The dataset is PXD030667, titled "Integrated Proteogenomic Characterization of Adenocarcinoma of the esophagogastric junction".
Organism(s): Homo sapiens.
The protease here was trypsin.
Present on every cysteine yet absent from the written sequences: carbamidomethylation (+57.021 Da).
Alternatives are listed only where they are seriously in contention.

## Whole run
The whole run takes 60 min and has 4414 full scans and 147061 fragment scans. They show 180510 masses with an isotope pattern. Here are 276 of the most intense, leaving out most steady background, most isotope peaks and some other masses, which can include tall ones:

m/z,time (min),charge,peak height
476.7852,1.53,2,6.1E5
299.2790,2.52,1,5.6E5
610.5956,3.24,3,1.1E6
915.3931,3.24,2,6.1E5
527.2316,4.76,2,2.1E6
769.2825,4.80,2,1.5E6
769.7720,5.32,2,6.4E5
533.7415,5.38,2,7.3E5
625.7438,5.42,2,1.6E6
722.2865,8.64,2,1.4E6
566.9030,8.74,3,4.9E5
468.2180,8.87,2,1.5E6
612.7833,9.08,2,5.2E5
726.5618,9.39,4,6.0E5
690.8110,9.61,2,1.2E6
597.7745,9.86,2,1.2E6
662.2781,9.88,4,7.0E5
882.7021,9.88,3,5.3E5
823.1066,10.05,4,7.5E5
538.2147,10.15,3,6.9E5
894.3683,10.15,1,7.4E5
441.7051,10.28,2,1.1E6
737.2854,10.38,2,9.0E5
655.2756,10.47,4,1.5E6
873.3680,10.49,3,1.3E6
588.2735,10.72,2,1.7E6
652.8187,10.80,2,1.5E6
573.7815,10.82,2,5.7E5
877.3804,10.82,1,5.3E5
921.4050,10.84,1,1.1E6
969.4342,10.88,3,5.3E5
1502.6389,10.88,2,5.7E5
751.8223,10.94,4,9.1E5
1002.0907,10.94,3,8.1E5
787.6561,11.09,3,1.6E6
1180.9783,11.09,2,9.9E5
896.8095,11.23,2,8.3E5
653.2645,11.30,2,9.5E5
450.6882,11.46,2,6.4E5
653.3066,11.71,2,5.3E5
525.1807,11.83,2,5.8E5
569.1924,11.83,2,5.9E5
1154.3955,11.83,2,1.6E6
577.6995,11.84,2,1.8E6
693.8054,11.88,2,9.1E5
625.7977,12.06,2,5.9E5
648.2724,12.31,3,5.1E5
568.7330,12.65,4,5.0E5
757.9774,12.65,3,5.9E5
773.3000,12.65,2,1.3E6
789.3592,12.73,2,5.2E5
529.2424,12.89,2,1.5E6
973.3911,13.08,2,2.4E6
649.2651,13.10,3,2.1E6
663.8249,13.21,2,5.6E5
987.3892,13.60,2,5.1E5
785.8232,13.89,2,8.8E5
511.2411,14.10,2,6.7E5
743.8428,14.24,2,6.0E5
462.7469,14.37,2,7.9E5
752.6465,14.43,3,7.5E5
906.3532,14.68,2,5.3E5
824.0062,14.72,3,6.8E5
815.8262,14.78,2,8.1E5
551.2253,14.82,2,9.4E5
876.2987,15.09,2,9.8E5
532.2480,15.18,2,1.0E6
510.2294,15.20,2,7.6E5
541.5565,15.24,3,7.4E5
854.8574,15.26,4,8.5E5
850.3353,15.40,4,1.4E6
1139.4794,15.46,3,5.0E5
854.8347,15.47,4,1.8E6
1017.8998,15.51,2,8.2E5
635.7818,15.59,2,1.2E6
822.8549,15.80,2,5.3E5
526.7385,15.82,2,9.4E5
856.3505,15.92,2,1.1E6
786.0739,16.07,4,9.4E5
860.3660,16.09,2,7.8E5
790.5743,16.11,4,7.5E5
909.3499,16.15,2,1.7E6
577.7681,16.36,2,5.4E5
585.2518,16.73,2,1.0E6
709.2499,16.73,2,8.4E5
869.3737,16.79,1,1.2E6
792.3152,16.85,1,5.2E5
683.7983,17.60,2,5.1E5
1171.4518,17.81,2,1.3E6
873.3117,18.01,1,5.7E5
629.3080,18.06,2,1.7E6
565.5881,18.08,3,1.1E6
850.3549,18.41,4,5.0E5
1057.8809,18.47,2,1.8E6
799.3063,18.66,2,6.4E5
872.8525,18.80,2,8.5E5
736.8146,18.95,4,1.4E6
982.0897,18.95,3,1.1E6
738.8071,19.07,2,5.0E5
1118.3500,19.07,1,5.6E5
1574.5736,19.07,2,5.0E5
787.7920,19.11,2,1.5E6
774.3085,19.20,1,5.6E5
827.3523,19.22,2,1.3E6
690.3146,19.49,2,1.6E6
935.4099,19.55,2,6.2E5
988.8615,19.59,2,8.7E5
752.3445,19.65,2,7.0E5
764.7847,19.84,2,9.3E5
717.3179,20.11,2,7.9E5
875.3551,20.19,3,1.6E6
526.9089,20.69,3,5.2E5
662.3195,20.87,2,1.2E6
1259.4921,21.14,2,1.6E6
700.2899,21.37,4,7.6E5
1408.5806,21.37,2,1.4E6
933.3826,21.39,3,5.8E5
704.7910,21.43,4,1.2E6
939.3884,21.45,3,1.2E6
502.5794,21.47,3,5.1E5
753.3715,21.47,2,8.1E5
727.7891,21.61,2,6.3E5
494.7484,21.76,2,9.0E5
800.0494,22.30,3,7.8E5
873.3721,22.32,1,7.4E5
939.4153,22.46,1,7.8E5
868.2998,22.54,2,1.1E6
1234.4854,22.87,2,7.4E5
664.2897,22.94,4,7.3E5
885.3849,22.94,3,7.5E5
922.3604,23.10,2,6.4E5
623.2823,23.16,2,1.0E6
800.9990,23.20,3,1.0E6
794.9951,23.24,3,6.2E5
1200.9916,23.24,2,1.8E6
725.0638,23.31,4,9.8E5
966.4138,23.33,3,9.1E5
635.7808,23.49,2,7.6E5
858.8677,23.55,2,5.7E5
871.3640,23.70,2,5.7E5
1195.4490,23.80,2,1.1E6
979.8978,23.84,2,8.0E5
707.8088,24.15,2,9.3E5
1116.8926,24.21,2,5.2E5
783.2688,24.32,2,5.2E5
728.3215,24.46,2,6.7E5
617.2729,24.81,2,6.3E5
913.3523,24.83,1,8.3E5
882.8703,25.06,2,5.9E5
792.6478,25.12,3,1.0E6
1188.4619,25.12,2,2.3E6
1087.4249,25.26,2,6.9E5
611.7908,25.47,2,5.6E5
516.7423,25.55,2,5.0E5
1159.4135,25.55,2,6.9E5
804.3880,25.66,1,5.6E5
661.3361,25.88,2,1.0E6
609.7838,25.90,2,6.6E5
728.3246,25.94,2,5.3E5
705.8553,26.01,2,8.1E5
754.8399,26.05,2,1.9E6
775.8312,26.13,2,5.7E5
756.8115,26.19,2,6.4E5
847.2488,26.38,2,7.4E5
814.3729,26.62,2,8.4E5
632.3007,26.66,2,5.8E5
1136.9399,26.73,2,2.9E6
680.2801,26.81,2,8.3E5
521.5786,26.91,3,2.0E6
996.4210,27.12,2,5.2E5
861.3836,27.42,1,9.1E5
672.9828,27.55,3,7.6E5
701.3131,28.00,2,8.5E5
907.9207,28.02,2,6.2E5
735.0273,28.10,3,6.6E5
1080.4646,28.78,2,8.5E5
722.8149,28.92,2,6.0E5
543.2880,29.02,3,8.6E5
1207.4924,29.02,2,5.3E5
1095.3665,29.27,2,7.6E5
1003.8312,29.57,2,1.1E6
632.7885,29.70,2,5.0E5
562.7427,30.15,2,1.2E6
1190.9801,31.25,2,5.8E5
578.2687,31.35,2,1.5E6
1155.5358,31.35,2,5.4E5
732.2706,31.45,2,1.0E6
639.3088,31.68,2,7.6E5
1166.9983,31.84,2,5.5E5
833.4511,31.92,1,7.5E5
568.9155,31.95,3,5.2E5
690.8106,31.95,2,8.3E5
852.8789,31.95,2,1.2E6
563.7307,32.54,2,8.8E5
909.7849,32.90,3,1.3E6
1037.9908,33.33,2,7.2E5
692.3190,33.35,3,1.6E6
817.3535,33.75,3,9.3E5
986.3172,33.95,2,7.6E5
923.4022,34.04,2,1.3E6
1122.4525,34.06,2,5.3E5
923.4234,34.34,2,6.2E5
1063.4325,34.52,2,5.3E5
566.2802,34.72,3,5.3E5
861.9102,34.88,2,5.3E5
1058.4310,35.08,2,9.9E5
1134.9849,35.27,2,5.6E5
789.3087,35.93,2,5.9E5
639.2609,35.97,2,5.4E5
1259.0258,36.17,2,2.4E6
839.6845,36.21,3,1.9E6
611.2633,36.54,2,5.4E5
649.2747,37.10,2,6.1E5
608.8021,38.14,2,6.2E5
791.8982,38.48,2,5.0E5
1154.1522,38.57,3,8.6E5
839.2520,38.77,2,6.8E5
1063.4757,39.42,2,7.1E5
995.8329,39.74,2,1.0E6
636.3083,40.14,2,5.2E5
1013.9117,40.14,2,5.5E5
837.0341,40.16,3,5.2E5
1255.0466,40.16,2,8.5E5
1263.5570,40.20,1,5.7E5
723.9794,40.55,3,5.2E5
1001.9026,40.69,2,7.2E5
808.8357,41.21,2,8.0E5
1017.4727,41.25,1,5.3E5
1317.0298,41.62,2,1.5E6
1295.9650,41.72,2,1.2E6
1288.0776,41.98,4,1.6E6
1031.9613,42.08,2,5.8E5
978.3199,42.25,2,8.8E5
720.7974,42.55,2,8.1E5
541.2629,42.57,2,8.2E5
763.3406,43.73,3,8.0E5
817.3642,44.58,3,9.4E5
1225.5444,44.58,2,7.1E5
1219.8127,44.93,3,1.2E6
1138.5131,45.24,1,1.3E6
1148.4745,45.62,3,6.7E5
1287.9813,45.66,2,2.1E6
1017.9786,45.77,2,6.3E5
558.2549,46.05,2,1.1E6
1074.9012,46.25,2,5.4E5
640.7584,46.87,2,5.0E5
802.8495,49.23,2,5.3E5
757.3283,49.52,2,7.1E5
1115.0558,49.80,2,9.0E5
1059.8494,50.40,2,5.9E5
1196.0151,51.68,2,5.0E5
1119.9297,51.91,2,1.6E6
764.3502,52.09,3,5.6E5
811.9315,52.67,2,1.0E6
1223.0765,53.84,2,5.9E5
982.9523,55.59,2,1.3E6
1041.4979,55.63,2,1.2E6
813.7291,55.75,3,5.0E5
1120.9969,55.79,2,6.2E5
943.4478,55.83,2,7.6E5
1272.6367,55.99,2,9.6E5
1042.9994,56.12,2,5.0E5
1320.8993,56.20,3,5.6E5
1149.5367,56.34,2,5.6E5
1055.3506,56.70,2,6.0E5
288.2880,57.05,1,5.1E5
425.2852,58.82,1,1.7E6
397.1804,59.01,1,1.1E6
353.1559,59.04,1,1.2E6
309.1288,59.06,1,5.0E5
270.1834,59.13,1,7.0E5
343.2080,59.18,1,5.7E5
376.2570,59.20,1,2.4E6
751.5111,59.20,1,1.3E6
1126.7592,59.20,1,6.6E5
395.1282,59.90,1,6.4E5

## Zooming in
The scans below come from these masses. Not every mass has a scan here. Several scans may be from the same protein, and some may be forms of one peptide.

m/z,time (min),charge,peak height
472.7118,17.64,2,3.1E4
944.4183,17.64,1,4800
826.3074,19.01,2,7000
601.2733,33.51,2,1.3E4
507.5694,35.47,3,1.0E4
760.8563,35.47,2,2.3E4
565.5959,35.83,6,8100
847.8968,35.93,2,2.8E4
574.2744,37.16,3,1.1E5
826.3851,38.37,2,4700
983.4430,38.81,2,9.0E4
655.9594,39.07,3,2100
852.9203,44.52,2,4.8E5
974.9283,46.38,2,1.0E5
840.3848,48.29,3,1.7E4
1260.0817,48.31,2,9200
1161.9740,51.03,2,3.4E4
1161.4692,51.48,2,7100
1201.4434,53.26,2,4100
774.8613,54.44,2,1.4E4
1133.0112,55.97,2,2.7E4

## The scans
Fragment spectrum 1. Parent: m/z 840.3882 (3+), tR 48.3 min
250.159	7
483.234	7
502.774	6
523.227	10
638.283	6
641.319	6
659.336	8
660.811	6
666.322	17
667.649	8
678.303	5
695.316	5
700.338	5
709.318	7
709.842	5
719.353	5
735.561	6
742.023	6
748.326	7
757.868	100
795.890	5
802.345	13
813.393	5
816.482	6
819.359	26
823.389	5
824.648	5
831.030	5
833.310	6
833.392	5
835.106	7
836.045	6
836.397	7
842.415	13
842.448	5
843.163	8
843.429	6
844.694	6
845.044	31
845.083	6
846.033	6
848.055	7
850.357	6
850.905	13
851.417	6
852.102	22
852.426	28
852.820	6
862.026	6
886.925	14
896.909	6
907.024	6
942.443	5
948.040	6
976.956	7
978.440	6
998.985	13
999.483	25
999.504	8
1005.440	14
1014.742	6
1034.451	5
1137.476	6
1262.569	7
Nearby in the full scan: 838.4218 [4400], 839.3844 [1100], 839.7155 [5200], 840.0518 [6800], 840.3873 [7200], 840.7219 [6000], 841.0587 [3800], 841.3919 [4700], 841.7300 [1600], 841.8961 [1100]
ID: [Gln->pyro-Glu]-QADPQPQAWPPPDS[Phospho]PVRVDTVR
ID confidence: 50%
Runners-up: [Gln->pyro-Glu]-QADPQPQAWPPPDSPVRVDT[Phospho]VR, 10%
Matched peaks (top candidate): 660.811 is y11²⁺ | 757.868 is y13²⁺ | 850.905 is y14²⁺ | 998.985 is y17²⁺ | 748.326 is b7 | 819.359 is b8 | 1005.440 is b9 | 700.338 is y12-H2O²⁺ | 802.345 is b8-NH3 | 483.234 is int. PQAW | 999.483 is y17²⁺+i

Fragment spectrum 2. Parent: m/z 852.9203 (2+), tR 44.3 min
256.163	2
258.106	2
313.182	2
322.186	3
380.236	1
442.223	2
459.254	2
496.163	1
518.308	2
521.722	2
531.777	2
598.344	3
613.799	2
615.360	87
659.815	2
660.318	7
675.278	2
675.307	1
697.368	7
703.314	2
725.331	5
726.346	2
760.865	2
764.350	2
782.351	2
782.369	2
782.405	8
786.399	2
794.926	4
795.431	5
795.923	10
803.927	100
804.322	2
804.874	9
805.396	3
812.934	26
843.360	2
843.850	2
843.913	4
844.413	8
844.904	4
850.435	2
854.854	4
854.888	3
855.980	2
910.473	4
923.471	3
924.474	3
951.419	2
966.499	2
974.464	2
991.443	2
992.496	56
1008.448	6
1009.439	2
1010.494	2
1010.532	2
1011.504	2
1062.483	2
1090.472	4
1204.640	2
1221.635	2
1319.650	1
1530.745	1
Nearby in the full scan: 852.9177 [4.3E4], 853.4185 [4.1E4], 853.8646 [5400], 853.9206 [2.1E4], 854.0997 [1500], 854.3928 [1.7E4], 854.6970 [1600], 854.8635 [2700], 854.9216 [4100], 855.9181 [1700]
ID: ALAMPGRPES[Phospho]PPVFR
ID confidence: 99%
Matched peaks: 322.186 is y2 | 518.308 is y4 | 615.360 is y5 | 782.351 is y6 | 1008.448 is y8 | 659.815 is y11²⁺ | 725.331 is y12²⁺ | 760.865 is y13²⁺ | 256.163 is b3 | 697.368 is b7 | 923.471 is b9 | 1090.472 is b10 | 1530.745 is b14 | 598.344 is y5-NH3 | 764.350 is y6-H2O | 910.473 is y8-H3PO4 | 991.443 is y8-NH3 | 992.496 is b10-H3PO4 | 803.927 is precursor-H3PO4²⁺ | 843.913 is precursor-H2O²⁺ | 844.413 is precursor-NH3²⁺ | 442.223 is int. MPGR | 924.474 is b9+i

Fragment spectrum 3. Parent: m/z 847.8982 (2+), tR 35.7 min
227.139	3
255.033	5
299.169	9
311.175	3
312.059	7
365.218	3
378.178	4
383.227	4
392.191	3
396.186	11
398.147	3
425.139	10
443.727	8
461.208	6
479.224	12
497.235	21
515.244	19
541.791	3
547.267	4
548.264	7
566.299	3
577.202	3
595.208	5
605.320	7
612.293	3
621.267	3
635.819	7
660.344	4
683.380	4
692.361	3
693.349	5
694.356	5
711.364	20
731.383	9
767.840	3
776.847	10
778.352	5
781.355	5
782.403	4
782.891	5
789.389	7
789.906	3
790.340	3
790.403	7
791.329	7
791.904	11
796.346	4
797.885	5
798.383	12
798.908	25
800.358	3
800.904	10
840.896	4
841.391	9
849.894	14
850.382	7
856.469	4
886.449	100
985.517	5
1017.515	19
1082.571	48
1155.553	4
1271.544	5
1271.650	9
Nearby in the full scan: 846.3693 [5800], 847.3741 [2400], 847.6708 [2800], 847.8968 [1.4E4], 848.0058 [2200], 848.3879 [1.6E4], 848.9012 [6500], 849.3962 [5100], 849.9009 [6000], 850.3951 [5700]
ID: S[Phospho]SGLSTPVPPSAGHLAH
ID confidence: 70%
Runners-up: SS[Phospho]GLSTPVPPSAGHLAH, 25%
Matched peaks (top candidate): 605.320 is y6 | 789.389 is y8 | 886.449 is y9 | 443.727 is y9²⁺ | 985.517 is y10 | 1082.571 is y11 | 541.791 is y11²⁺ | 635.819 is y13²⁺ | 692.361 is y14²⁺ | 255.033 is b2 | 312.059 is b3 | 425.139 is b4 | 683.380 is y14-H2O²⁺ | 515.244 is b6-H3PO4 | 595.208 is b6-H2O | 612.293 is b7-H3PO4 | 711.364 is b8-H3PO4 | 791.329 is b8-H2O | 798.908 is precursor-H3PO4²⁺

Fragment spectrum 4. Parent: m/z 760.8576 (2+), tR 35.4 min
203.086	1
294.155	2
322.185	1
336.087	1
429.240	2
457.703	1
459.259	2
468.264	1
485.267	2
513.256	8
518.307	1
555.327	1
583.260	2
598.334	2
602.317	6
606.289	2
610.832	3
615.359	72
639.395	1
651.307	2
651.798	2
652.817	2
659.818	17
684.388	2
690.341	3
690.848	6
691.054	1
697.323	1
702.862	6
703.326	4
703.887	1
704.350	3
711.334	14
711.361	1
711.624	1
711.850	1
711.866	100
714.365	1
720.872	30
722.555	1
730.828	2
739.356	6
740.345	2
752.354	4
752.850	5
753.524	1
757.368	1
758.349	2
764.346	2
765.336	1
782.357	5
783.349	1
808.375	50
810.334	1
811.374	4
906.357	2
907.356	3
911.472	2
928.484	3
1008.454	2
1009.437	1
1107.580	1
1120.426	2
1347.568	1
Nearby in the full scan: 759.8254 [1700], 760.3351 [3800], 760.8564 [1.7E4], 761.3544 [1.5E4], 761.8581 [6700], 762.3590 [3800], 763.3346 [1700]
Against scan 2, the neutral mass is about 184.13 Da lighter. The peaks in common include scan 2's y2, y4, y5, y6, y8 and y11²⁺. Moved by the same mass: scan 2's b9 to 739.356 (b7 here), b10 to 906.357 (b8 here).
ID: AMPGRPES[Phospho]PPVFR
ID confidence: 99%
Matched peaks: 322.185 is y2 | 518.307 is y4 | 615.359 is y5 | 782.357 is y6 | 1008.454 is y8 | 659.818 is y11²⁺ | 203.086 is b2 | 513.256 is b5 | 739.356 is b7 | 906.357 is b8 | 598.334 is y5-NH3 | 684.388 is y6-H3PO4 | 764.346 is y6-H2O | 765.336 is y6-NH3 | 610.832 is y11-H3PO4²⁺ | 651.307 is y11-NH3²⁺ | 808.375 is b8-H3PO4 | 485.267 is a5 | 711.361 is a7 | 711.866 is precursor-H3PO4²⁺

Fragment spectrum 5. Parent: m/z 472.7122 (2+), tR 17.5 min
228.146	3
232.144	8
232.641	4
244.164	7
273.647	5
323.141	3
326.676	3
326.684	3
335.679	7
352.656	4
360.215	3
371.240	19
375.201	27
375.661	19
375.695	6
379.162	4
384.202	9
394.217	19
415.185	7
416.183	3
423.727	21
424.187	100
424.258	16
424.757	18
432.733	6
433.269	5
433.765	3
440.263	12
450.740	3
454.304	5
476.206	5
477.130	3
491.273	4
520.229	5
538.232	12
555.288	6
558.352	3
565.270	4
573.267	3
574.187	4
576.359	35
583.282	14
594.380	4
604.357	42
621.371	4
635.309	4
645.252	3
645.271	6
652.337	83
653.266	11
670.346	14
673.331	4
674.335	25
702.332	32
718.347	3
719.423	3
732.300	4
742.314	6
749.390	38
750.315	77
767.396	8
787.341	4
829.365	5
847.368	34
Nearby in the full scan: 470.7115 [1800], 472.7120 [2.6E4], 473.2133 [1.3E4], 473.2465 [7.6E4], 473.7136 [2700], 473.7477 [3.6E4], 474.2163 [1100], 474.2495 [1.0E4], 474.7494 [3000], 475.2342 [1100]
ID: PPPDS[Phospho]PVR
ID confidence: 99%
Matched peaks: 371.240 is y3 | 538.232 is y4 | 653.266 is y5 | 750.315 is y6 | 375.661 is y6²⁺ | 847.368 is y7 | 424.187 is y7²⁺ | 574.187 is b5 | 440.263 is y4-H3PO4 | 520.229 is y4-H2O | 555.288 is y5-H3PO4 | 652.337 is y6-H3PO4 | 732.300 is y6-H2O | 326.676 is y6-H3PO4²⁺ | 749.390 is y7-H3PO4 | 829.365 is y7-H2O | 375.201 is y7-H3PO4²⁺ | 415.185 is y7-H2O²⁺ | 476.206 is b5-H3PO4 | 573.267 is b6-H3PO4 | 423.727 is precursor-H3PO4²⁺

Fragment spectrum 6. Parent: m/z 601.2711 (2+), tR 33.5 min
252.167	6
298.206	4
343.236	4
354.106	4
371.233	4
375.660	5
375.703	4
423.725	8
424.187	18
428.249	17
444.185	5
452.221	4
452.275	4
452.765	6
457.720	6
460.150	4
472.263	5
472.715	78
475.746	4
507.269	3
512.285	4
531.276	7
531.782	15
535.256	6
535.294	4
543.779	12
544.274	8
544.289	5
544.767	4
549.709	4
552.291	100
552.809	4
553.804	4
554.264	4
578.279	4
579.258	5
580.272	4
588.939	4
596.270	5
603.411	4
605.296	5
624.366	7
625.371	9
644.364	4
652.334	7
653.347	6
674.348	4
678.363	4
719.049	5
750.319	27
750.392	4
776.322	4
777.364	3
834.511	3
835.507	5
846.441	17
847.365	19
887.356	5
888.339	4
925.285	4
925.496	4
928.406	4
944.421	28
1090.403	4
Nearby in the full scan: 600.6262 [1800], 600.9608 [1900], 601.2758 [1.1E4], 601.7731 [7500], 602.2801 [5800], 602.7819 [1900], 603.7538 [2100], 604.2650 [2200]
Against scan 5, the neutral mass is about 257.12 Da heavier. The peaks in common include that scan's y3, y6, y6²⁺, y7 and y7²⁺.
ID: AWPPPDS[Phospho]PVR
ID confidence: 55%
Matched peaks: 371.233 is y3 | 750.319 is y6 | 375.660 is y6²⁺ | 847.365 is y7 | 424.187 is y7²⁺ | 944.421 is y8 | 472.715 is y8²⁺ | 452.221 is b4 | 652.334 is y6-H3PO4 | 846.441 is y8-H3PO4 | 423.725 is y8-H3PO4²⁺ | 531.276 is b5-H2O | 552.291 is precursor-H3PO4²⁺

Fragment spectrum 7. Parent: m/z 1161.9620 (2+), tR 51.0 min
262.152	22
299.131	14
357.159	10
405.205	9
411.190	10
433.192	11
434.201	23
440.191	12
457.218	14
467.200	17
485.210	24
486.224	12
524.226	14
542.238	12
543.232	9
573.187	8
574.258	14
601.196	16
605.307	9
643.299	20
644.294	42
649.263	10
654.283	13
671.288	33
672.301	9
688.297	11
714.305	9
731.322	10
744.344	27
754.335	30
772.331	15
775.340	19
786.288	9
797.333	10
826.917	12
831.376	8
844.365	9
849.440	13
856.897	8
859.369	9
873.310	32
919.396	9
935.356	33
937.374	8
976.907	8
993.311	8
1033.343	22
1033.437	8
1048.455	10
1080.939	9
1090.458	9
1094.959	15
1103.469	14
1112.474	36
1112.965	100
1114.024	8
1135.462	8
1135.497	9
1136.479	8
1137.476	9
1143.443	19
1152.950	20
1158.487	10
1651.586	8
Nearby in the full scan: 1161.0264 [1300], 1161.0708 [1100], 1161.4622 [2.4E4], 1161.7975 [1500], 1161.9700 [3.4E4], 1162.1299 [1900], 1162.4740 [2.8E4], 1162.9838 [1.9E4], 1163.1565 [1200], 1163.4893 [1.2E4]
ID: GPGSWWTSTESLCSNAS[Phospho]GDSR with an M+1 precursor
ID confidence: 98%
Matched peaks: 262.152 is y2 | 434.201 is y4 | 601.196 is y5 | 786.288 is y7 | 873.310 is y8 | 1033.343 is y9 | 299.131 is b4 | 485.210 is b5 | 671.288 is b6 | 772.331 is b7 | 859.369 is b8 | 574.258 is y6-H3PO4 | 688.297 is y7-H3PO4 | 775.340 is y8-H3PO4 | 935.356 is y9-H3PO4 | 1048.455 is y10-H3PO4 | 1135.462 is y11-H3PO4 | 467.200 is b5-H2O | 754.335 is b7-H2O | 1158.487 is b11-H2O | 457.218 is a5 | 643.299 is a6 | 744.344 is a7 | 831.376 is a8 | 1112.474 is precursor-H3PO4²⁺ | 1152.950 is precursor-NH3²⁺

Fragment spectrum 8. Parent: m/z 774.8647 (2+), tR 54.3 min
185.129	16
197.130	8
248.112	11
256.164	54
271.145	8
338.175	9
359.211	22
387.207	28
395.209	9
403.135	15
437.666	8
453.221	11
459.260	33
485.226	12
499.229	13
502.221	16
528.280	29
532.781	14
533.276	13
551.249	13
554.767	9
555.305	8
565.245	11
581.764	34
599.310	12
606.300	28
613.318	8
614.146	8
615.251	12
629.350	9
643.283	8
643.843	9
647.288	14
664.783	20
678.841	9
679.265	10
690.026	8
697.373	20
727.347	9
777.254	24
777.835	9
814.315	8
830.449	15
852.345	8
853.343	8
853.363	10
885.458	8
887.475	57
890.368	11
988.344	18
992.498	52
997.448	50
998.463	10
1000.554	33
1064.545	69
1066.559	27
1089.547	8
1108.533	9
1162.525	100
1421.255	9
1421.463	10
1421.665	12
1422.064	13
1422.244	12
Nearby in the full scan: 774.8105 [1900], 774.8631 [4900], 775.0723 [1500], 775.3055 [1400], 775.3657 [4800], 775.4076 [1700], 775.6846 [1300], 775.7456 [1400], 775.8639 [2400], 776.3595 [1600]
Compared with scan 2, this peptide measures about 156.11 Da lighter. The peaks in common include scan 2's b3 and b7. Shifted by that mass, divided by the ion's charge: that scan's y5 to 459.260 (y4 here), y8 to 852.345 (y7 here), y11²⁺ to 581.764 (y10²⁺ here), y12²⁺ to 647.288 (y11²⁺ here).
ID: ALAMPGRPES[Phospho]PPVF
ID confidence: 99%
Matched peaks: 459.260 is y4 | 852.345 is y7 | 1162.525 is y10 | 581.764 is y10²⁺ | 647.288 is y11²⁺ | 185.129 is b2 | 256.164 is b3 | 387.207 is b4 | 697.373 is b7 | 528.280 is y5-H3PO4 | 1064.545 is y10-H3PO4 | 532.781 is y10-H3PO4²⁺ | 992.498 is b10-H3PO4 | 1089.547 is b11-H3PO4 | 359.211 is a4 | 853.343 is y7+i

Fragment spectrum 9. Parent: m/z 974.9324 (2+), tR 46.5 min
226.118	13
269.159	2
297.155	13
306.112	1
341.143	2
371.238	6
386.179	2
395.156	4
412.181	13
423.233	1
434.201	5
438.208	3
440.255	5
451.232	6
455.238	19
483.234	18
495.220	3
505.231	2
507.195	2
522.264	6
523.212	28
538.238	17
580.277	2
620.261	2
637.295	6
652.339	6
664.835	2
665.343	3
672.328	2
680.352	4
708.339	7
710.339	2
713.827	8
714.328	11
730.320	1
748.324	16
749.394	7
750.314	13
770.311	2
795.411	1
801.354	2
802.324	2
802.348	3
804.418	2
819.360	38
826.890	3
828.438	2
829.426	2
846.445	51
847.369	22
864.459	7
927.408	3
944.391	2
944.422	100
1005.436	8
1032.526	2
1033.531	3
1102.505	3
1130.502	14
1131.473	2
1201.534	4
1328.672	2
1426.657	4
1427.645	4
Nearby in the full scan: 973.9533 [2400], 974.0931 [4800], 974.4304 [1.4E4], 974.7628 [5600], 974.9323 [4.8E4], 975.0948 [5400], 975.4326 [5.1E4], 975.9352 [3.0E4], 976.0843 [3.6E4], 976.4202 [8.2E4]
Relative to scan 5, this peptide measures about 1004.44 Da heavier. Shared peaks include that scan's y3, y4, y6 and y7.
ID: [Gln->pyro-Glu]-QADPQPQAWPPPDS[Phospho]PVR
ID confidence: 99%
Matched peaks: 371.238 is y3 | 538.238 is y4 | 750.314 is y6 | 847.369 is y7 | 944.422 is y8 | 1130.502 is y9 | 1201.534 is y10 | 1426.657 is y12 | 713.827 is y12²⁺ | 395.156 is b4 | 523.212 is b5 | 620.261 is b6 | 748.324 is b7 | 819.360 is b8 | 1005.436 is b9 | 440.255 is y4-H3PO4 | 652.339 is y6-H3PO4 | 749.394 is y7-H3PO4 | 846.445 is y8-H3PO4 | 1032.526 is y9-H3PO4 | 1328.672 is y12-H3PO4 | 664.835 is y12-H3PO4²⁺ | 730.320 is b7-H2O | 801.354 is b8-H2O | 495.220 is a5 | 226.118 is int. PQ | 297.155 is int. PQA | 341.143 is int. DPQ | 386.179 is int. QAW | 412.181 is int. ADPQ | 451.232 is int. PQPQ | 483.234 is int. PQAW | 522.264 is int. PQPQA | 708.339 is int. PQPQAW | 665.343 is y12-H3PO4²⁺+i | 714.328 is y12²⁺+i

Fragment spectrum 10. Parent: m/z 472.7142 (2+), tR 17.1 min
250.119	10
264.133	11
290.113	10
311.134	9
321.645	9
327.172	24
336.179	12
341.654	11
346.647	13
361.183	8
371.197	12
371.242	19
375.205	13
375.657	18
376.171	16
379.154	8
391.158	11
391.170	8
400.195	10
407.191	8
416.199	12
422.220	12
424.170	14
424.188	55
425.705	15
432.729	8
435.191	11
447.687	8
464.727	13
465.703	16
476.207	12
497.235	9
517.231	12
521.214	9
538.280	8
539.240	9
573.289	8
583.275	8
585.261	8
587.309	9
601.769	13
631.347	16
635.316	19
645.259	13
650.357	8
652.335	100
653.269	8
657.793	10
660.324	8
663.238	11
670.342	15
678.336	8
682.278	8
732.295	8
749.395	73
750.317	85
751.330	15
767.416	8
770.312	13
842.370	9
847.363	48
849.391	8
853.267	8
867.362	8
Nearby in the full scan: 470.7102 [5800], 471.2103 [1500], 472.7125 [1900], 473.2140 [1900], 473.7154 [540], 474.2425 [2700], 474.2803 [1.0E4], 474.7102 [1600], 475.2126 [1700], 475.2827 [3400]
Same precursor as scan 5 and at about the same time. Recurring here: scan 5's y3, y5, y6, y6²⁺, y7 and y7²⁺.
ID: PPPDS[Phospho]PVR
ID confidence: 99%
Matched peaks: 371.242 is y3 | 653.269 is y5 | 750.317 is y6 | 375.657 is y6²⁺ | 847.363 is y7 | 424.188 is y7²⁺ | 407.191 is b4 | 770.312 is b7 | 521.214 is y4-NH3 | 652.335 is y6-H3PO4 | 732.295 is y6-H2O | 749.395 is y7-H3PO4 | 375.205 is y7-H3PO4²⁺ | 476.207 is b5-H3PO4

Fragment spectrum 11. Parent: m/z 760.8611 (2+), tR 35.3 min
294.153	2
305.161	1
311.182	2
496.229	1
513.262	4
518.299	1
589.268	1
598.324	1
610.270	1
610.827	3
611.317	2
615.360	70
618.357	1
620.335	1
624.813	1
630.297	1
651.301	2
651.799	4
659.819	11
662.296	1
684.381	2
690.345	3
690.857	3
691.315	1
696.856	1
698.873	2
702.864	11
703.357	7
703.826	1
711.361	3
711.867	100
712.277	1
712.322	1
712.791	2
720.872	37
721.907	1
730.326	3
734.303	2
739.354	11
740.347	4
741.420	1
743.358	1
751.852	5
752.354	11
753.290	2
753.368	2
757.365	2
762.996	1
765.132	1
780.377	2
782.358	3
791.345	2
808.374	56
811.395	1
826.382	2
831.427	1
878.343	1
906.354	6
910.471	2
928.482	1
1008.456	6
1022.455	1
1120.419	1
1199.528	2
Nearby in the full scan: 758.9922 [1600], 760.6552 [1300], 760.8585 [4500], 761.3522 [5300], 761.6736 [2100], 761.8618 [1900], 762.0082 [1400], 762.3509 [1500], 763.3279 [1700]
Same precursor as scan 4 and at about the same time. Recurring here: scan 4's b5, b7, b8, y5, y6, y8 and y11²⁺.
ID: AMPGRPES[Phospho]PPVFR
ID confidence: 99%
Matched peaks: 615.360 is y5 | 782.358 is y6 | 1008.456 is y8 | 659.819 is y11²⁺ | 513.262 is b5 | 739.354 is b7 | 906.354 is b8 | 1199.528 is b11 | 305.161 is y2-NH3 | 684.381 is y6-H3PO4 | 910.471 is y8-H3PO4 | 610.827 is y11-H3PO4²⁺ | 651.301 is y11-NH3²⁺ | 496.229 is b5-NH3 | 808.374 is b8-H3PO4 | 624.813 is b12-H3PO4²⁺ | 711.361 is a7 | 711.867 is precursor-H3PO4²⁺ | 751.852 is precursor-H2O²⁺ | 311.182 is int. PGR

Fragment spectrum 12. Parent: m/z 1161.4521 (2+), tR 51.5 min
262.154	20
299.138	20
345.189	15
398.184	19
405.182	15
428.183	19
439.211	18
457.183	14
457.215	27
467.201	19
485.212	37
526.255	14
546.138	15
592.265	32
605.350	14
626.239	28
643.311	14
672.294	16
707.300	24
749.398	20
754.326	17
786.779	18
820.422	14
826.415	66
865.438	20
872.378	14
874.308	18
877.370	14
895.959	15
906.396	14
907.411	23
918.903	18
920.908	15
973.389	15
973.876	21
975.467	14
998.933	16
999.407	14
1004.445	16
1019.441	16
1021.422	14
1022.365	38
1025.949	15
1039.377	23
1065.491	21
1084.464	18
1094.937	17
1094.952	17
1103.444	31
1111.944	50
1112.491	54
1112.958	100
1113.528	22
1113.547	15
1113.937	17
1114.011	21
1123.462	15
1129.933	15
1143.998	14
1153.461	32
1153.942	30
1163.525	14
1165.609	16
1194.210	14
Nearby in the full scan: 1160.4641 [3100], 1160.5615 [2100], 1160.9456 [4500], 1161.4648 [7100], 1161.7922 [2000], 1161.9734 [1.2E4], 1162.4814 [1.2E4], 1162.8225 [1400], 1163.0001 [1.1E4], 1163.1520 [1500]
ID: GPGSWWTSTESLCS[Phospho]NASGDSR
ID confidence: 25%
Runners-up: GPGSWWTSTES[Phospho]LCSNASGDSR, 20%
Matched peaks (top candidate): 262.154 is y2 | 592.265 is y6 | 299.138 is b4 | 485.212 is b5 | 467.201 is b5-H2O | 754.326 is b7-H2O | 1112.491 is precursor-H3PO4²⁺

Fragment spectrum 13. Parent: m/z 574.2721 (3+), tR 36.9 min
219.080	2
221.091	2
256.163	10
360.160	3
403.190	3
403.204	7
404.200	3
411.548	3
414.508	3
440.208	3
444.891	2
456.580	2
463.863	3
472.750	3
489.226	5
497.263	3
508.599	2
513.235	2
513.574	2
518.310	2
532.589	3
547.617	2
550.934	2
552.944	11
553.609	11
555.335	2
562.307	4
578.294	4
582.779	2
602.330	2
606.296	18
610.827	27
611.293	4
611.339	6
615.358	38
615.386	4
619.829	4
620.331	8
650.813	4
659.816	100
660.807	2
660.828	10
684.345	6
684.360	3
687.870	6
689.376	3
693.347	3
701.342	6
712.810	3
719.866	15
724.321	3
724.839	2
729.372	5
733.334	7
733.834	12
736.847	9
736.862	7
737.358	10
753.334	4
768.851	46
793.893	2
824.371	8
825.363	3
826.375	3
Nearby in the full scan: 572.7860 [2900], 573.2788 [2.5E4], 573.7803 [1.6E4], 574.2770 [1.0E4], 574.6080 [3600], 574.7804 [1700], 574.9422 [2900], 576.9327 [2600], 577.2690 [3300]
Against scan 2, this peptide measures about 15.97 Da heavier. Shared peaks include that scan's b3, y4, y5 and y11²⁺. Moved by the same mass, divided by the ion's charge: that scan's y13²⁺ to 768.851.
ID: ALAM[Oxidation]PGRPES[Phospho]PPVFR
ID confidence: 99%
Matched peaks: 518.310 is y4 | 615.358 is y5 | 582.779 is y9²⁺ | 611.293 is y10²⁺ | 659.816 is y11²⁺ | 733.334 is y12²⁺ | 489.226 is y12³⁺ | 768.851 is y13²⁺ | 256.163 is b3 | 403.204 is b4 | 562.307 is y10-H3PO4²⁺ | 610.827 is y11-H3PO4²⁺ | 650.813 is y11-H2O²⁺ | 684.345 is y12-H3PO4²⁺ | 719.866 is y13-H3PO4²⁺ | 552.944 is precursor-CH4SO³⁺ | 219.080 is int. AM[Oxidation] | 733.834 is y12²⁺+i

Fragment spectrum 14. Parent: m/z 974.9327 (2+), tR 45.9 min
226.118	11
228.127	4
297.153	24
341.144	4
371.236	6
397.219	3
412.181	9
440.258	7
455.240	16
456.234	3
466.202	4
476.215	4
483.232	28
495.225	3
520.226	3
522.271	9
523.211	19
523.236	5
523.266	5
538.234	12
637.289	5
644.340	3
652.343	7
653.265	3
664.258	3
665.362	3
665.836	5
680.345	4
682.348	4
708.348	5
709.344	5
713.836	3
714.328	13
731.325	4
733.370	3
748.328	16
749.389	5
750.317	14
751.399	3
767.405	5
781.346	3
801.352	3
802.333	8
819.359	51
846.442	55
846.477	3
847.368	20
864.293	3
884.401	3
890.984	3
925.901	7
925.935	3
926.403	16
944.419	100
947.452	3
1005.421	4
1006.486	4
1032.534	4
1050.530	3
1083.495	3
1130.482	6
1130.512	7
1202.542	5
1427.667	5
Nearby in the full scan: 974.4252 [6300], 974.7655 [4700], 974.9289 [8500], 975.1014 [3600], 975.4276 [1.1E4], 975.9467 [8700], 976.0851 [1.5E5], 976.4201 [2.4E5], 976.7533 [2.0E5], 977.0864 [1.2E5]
Same precursor as scan 9. Shared peaks include that scan's b8, y3, y4, y6, y7, y8, y9 and y12²⁺.
ID: [Gln->pyro-Glu]-QADPQPQAWPPPDS[Phospho]PVR
ID confidence: 99%
Matched peaks: 371.236 is y3 | 538.234 is y4 | 653.265 is y5 | 750.317 is y6 | 847.368 is y7 | 944.419 is y8 | 1130.512 is y9 | 713.836 is y12²⁺ | 523.211 is b5 | 748.328 is b7 | 819.359 is b8 | 440.258 is y4-H3PO4 | 520.226 is y4-H2O | 652.343 is y6-H3PO4 | 749.389 is y7-H3PO4 | 846.442 is y8-H3PO4 | 926.403 is y8-H2O | 1032.534 is y9-H3PO4 | 801.352 is b8-H2O | 802.333 is b8-NH3 | 925.935 is precursor-H3PO4²⁺ | 226.118 is int. PQ | 297.153 is int. PQA | 341.144 is int. DPQ | 412.181 is int. ADPQ | 483.232 is int. PQAW | 708.348 is int. PQPQAW

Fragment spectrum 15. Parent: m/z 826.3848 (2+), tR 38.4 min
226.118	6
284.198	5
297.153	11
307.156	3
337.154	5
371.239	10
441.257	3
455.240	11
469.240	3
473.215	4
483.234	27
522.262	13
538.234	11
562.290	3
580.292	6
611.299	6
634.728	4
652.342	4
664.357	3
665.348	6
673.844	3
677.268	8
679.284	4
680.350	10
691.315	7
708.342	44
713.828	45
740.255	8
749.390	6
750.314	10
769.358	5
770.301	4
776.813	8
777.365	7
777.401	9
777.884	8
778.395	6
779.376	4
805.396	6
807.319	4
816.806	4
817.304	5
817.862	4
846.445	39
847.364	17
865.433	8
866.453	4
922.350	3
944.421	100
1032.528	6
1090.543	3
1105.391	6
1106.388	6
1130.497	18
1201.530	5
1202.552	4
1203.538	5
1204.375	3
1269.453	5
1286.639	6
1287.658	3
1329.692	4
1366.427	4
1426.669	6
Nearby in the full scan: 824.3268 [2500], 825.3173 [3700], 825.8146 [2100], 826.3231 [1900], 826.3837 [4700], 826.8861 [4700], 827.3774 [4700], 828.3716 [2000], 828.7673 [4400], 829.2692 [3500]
Against scan 10, the neutral mass is about 707.34 Da heavier. Shared peaks include scan 10's y3, y6 and y7.
ID: PQPQAWPPPDS[Phospho]PVR
ID confidence: 99%
Matched peaks: 371.239 is y3 | 538.234 is y4 | 750.314 is y6 | 847.364 is y7 | 944.421 is y8 | 1130.497 is y9 | 1201.530 is y10 | 713.828 is y12²⁺ | 226.118 is b2 | 522.262 is b5 | 708.342 is b6 | 805.396 is b7 | 652.342 is y6-H3PO4 | 749.390 is y7-H3PO4 | 846.445 is y8-H3PO4 | 1032.528 is y9-H3PO4 | 691.315 is b6-NH3 | 680.350 is a6 | 777.401 is precursor-H3PO4²⁺ | 817.862 is precursor-NH3²⁺ | 297.153 is int. PQA | 483.234 is int. PQAW

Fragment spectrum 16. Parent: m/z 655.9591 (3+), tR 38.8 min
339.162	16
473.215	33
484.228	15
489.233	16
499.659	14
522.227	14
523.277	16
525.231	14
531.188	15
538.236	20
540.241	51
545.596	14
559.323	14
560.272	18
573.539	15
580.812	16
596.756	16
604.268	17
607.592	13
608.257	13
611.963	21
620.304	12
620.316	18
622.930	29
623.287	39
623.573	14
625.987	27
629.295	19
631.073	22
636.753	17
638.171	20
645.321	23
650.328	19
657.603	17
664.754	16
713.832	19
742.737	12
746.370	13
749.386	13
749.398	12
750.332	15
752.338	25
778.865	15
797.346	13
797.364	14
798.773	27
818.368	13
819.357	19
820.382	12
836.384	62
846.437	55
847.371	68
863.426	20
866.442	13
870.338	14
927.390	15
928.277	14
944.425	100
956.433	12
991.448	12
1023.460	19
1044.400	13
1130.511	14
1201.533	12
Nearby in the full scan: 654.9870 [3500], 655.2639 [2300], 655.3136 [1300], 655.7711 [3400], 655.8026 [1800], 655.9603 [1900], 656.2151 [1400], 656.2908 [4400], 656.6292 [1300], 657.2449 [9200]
Compared with scan 14, this peptide measures about 17.00 Da heavier. Recurring here: that scan's y4, y6, y7, y8, y9 and y12²⁺.
ID: QADPQPQAWPPPDS[Phospho]PVR
ID confidence: 90%
Matched peaks: 538.236 is y4 | 750.332 is y6 | 847.371 is y7 | 944.425 is y8 | 1130.511 is y9 | 1201.533 is y10 | 713.832 is y12²⁺ | 540.241 is b5 | 836.384 is b8 | 749.398 is y7-H3PO4 | 846.437 is y8-H3PO4 | 927.390 is y8-NH3 | 522.227 is b5-H2O | 818.368 is b8-H2O | 819.357 is b8-NH3

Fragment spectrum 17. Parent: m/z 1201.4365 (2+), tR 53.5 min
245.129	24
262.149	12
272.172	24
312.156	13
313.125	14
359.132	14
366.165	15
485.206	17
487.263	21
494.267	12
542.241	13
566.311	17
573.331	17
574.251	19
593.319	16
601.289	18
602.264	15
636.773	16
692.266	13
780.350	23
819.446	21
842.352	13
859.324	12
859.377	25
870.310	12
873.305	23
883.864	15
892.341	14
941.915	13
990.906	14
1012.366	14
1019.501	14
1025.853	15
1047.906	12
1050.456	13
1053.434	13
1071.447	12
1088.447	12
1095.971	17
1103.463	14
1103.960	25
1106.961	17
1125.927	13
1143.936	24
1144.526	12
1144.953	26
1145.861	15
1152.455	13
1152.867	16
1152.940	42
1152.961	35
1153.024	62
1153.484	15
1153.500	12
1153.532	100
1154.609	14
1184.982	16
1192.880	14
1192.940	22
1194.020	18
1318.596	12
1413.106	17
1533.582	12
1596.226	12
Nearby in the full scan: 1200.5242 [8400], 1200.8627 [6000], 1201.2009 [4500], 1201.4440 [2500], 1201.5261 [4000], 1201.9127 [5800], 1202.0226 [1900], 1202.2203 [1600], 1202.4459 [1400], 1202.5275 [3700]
ID: GPGSWWTSTES[Phospho]LCSNAS[Phospho]GDSR
ID confidence: 40%
Runners-up: GPGSWWTST[Phospho]ESLCSNAS[Phospho]GDSR, 10%; GPGSWWTS[Phospho]TESLCSNAS[Phospho]GDSR, 10%; GPGSWWT[Phospho]STESLCSNAS[Phospho]GDSR, 5%
Matched peaks (top candidate): 262.149 is y2 | 873.305 is y8 | 485.206 is b5 | 859.377 is b8 | 245.129 is y2-NH3 | 574.251 is y6-H3PO4 | 1071.447 is b10-H2O | 1152.455 is precursor-H3PO4²⁺ | 1192.940 is precursor-NH3²⁺

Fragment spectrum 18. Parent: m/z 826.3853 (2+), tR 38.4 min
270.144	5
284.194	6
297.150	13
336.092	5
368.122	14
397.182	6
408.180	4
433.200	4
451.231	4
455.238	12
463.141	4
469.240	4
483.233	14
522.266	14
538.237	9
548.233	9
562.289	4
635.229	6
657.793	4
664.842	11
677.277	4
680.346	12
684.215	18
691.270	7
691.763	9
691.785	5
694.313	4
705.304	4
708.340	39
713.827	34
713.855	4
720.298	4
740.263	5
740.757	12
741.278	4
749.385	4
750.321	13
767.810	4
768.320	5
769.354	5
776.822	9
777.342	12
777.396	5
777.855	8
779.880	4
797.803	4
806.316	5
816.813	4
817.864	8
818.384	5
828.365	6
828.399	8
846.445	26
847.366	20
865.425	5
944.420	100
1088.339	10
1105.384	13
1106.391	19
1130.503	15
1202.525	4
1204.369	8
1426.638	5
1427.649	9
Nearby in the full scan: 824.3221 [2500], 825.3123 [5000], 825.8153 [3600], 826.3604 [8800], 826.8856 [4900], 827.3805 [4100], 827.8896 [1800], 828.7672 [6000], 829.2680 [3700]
Same precursor as scan 15 and at about the same time. The peaks in common include that scan's b5, b6, y4, y6, y7, y8, y9 and y12²⁺.
ID: PQPQAWPPPDS[Phospho]PVR
ID confidence: 99%
Matched peaks: 538.237 is y4 | 750.321 is y6 | 847.366 is y7 | 944.420 is y8 | 1130.503 is y9 | 1426.638 is y12 | 713.827 is y12²⁺ | 777.855 is y13²⁺ | 451.231 is b4 | 522.266 is b5 | 708.340 is b6 | 749.385 is y7-H3PO4 | 846.445 is y8-H3PO4 | 664.842 is y12-H3PO4²⁺ | 705.304 is y12-NH3²⁺ | 680.346 is a6 | 777.396 is precursor-H3PO4²⁺ | 817.864 is precursor-NH3²⁺ | 483.233 is int. PQAW

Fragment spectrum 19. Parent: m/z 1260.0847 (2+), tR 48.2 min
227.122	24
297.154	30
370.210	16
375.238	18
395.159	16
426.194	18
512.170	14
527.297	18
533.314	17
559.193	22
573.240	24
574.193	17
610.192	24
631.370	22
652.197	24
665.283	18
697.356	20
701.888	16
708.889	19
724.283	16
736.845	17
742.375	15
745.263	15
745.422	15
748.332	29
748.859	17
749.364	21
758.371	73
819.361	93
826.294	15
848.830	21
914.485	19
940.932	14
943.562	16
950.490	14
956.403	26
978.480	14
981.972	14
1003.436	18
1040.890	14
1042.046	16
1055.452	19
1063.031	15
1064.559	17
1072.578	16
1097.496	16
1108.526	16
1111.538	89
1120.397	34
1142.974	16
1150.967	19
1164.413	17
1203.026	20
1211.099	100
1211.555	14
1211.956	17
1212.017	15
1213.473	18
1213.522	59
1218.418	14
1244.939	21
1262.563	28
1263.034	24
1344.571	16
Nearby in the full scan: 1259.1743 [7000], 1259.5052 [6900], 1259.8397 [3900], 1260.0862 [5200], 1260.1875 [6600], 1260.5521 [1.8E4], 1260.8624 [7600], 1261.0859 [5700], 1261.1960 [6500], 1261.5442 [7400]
Compared with scan 9, this peptide measures about 570.30 Da heavier. Shared peaks include that scan's b4, b7 and b8.
ID: [Gln->pyro-Glu]-QADPQPQAWPPPDS[Phospho]PVRVDTVR
ID confidence: 90%
Matched peaks: 375.238 is y3 | 745.422 is y6 | 1063.031 is y18²⁺ | 1111.538 is y19²⁺ | 395.159 is b4 | 748.332 is b7 | 819.361 is b8 | 708.889 is y13-H3PO4²⁺ | 748.859 is y13-H2O²⁺ | 749.364 is y13-NH3²⁺ | 1211.099 is precursor-H3PO4²⁺ | 574.193 is int. PPPDS[Phospho]

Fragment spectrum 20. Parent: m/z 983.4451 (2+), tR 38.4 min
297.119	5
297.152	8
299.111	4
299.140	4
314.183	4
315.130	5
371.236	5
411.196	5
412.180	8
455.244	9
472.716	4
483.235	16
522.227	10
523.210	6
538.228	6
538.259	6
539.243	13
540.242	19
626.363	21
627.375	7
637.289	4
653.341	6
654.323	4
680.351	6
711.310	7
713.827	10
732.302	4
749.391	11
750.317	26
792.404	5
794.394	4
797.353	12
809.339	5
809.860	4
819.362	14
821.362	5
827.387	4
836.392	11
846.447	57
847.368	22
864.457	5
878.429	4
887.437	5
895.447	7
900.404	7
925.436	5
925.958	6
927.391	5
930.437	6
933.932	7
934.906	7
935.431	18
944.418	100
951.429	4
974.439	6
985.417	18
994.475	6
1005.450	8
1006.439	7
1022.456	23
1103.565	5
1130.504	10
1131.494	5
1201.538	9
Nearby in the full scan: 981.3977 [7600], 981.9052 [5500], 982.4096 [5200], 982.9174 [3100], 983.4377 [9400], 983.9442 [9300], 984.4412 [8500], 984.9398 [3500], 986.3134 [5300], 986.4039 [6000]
The same neutral mass as scan 16, at another charge and at about the same time. The peaks in common include scan 16's b8, y4, y6, y7, y8, y9, y10 and y12²⁺.
ID: QADPQPQAWPPPDS[Phospho]PVR
ID confidence: 99%
Matched peaks: 371.236 is y3 | 538.228 is y4 | 750.317 is y6 | 847.368 is y7 | 944.418 is y8 | 472.716 is y8²⁺ | 1130.504 is y9 | 1201.538 is y10 | 713.827 is y12²⁺ | 315.130 is b3 | 412.180 is b4 | 540.242 is b5 | 637.289 is b6 | 836.392 is b8 | 1022.456 is b9 | 732.302 is y6-H2O | 749.391 is y7-H3PO4 | 846.447 is y8-H3PO4 | 927.391 is y8-NH3 | 1103.565 is y10-H3PO4 | 297.119 is b3-H2O | 522.227 is b5-H2O | 523.210 is b5-NH3 | 819.362 is b8-NH3 | 1005.450 is b9-NH3 | 994.475 is a9 | 974.439 is precursor-H2O²⁺ | 297.152 is int. PQA | 483.235 is int. PQAW

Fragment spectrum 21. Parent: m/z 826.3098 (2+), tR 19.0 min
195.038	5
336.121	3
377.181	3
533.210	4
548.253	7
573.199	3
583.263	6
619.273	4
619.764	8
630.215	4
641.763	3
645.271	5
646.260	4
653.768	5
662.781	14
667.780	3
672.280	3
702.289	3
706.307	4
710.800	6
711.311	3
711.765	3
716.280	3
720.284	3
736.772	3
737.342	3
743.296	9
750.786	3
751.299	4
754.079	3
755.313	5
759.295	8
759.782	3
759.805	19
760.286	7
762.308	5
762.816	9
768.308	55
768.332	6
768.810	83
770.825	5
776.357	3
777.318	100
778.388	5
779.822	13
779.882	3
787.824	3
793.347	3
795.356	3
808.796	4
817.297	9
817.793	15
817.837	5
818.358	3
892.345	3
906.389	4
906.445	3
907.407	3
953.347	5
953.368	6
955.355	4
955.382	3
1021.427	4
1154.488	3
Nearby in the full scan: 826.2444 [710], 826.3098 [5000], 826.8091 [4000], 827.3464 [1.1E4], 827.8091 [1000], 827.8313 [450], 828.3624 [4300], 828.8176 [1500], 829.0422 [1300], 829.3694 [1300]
ID: unidentified

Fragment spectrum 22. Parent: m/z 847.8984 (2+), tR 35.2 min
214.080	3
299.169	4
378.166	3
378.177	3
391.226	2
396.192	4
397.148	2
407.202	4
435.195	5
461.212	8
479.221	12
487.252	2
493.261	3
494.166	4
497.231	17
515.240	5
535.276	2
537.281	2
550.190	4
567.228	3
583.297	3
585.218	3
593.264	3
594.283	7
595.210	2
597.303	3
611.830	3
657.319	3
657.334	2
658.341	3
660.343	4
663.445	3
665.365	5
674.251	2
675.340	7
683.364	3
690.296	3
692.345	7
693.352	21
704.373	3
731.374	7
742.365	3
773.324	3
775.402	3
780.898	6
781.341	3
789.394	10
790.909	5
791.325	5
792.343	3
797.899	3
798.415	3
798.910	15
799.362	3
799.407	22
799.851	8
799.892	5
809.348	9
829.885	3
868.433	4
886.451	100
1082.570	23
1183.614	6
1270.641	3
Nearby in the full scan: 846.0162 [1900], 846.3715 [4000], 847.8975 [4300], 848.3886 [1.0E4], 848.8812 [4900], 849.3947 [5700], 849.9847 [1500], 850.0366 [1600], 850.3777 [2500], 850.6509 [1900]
ID: S[Phospho]SGLSTPVPPSAGHLAH
ID confidence: 65%
Runners-up: SS[Phospho]GLSTPVPPSAGHLAH, 20%; SSGLS[Phospho]TPVPPSAGHLAH, 10%
Matched peaks (top candidate): 692.345 is y7 | 789.394 is y8 | 886.451 is y9 | 493.261 is y10²⁺ | 1082.570 is y11 | 1183.614 is y12 | 1270.641 is y13 | 809.348 is b8 | 868.433 is y9-H2O | 583.297 is y12-H2O²⁺ | 683.364 is y14-H2O²⁺ | 214.080 is b3-H3PO4 | 494.166 is b5-H2O | 515.240 is b6-H3PO4 | 595.210 is b6-H2O | 791.325 is b8-H2O | 781.341 is a8 | 798.910 is precursor-H3PO4²⁺ | 799.407 is precursor-H3PO4²⁺+i

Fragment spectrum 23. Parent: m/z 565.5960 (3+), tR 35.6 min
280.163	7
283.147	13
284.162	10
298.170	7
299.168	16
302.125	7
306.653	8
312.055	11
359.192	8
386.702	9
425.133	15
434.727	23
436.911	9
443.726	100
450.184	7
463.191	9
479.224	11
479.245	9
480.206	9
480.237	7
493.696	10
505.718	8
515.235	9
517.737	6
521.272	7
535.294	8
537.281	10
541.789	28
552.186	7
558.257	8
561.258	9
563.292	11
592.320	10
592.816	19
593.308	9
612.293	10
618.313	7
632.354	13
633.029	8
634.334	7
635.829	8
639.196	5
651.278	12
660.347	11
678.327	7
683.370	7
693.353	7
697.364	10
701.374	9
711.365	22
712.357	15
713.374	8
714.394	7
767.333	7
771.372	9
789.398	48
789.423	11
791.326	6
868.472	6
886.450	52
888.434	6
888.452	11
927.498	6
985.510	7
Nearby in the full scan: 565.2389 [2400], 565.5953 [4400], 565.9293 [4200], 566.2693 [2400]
ID: S[Phospho]SGLSTPVPPSAGHLAH
ID confidence: 55%
Runners-up: SS[Phospho]GLSTPVPPSAGHLAH, 30%
Matched peaks (top candidate): 789.398 is y8 | 886.450 is y9 | 443.726 is y9²⁺ | 985.510 is y10 | 541.789 is y11²⁺ | 592.320 is y12²⁺ | 635.829 is y13²⁺ | 312.055 is b3 | 434.727 is y9-H2O²⁺ | 683.370 is y14-H2O²⁺ | 612.293 is b7-H3PO4 | 711.365 is b8-H3PO4 | 791.326 is b8-H2O | 359.192 is int. GLST | 563.292 is int. PSAGHL

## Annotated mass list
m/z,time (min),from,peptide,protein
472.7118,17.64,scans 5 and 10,PPPDS[Phospho]PVR,KANK2
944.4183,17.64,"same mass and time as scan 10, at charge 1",PPPDS[Phospho]PVR,KANK2
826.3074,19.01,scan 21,unknown,-
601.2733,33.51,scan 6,AWPPPDS[Phospho]PVR (uncertain),"KANK2, if the peptide is right"
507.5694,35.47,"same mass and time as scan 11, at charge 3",AMPGRPES[Phospho]PPVFR,KANK2
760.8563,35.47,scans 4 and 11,AMPGRPES[Phospho]PPVFR,KANK2
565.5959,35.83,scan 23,S[Phospho]SGLSTPVPPSAGHLAH (site uncertain),KANK2
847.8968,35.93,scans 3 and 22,S[Phospho]SGLSTPVPPSAGHLAH (site uncertain),KANK2
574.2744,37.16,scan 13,ALAM[Oxidation]PGRPES[Phospho]PPVFR,KANK2
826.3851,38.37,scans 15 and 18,PQPQAWPPPDS[Phospho]PVR,KANK2
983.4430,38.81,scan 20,QADPQPQAWPPPDS[Phospho]PVR,KANK2
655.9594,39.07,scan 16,QADPQPQAWPPPDS[Phospho]PVR,KANK2
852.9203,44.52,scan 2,ALAMPGRPES[Phospho]PPVFR,KANK2
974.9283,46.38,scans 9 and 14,[Gln->pyro-Glu]-QADPQPQAWPPPDS[Phospho]PVR,KANK2
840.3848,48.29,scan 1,[Gln->pyro-Glu]-QADPQPQAWPPPDS[Phospho]PVRVDTVR (only a guess),"KANK2, if the peptide is right"
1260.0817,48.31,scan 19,[Gln->pyro-Glu]-QADPQPQAWPPPDS[Phospho]PVRVDTVR,KANK2
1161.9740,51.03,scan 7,GPGSWWTSTESLCSNAS[Phospho]GDSR with an M+1 precursor,KANK2
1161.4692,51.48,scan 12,GPGSWWTSTESLCS[Phospho]NASGDSR (only a guess),"KANK2, if the peptide is right"
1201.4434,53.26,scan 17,GPGSWWTSTES[Phospho]LCSNAS[Phospho]GDSR (only a guess),"KANK2, if the peptide is right"
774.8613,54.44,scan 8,ALAMPGRPES[Phospho]PPVF,KANK2
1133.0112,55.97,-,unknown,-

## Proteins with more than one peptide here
- Scans 2, 3, 4, 5, 7, 8, 9, 10, 11, 13, 14, 15, 16, 18, 19, 20, 22 and 23: 9 peptides of KN motif and ankyrin repeat domain-containing protein 2 (KANK2, Q63ZY3). These scans cover residues 76-96, 171-187, 310-331 and 366-380 of its 851 residues. Scans 1, 6, 12 and 17 may belong here too.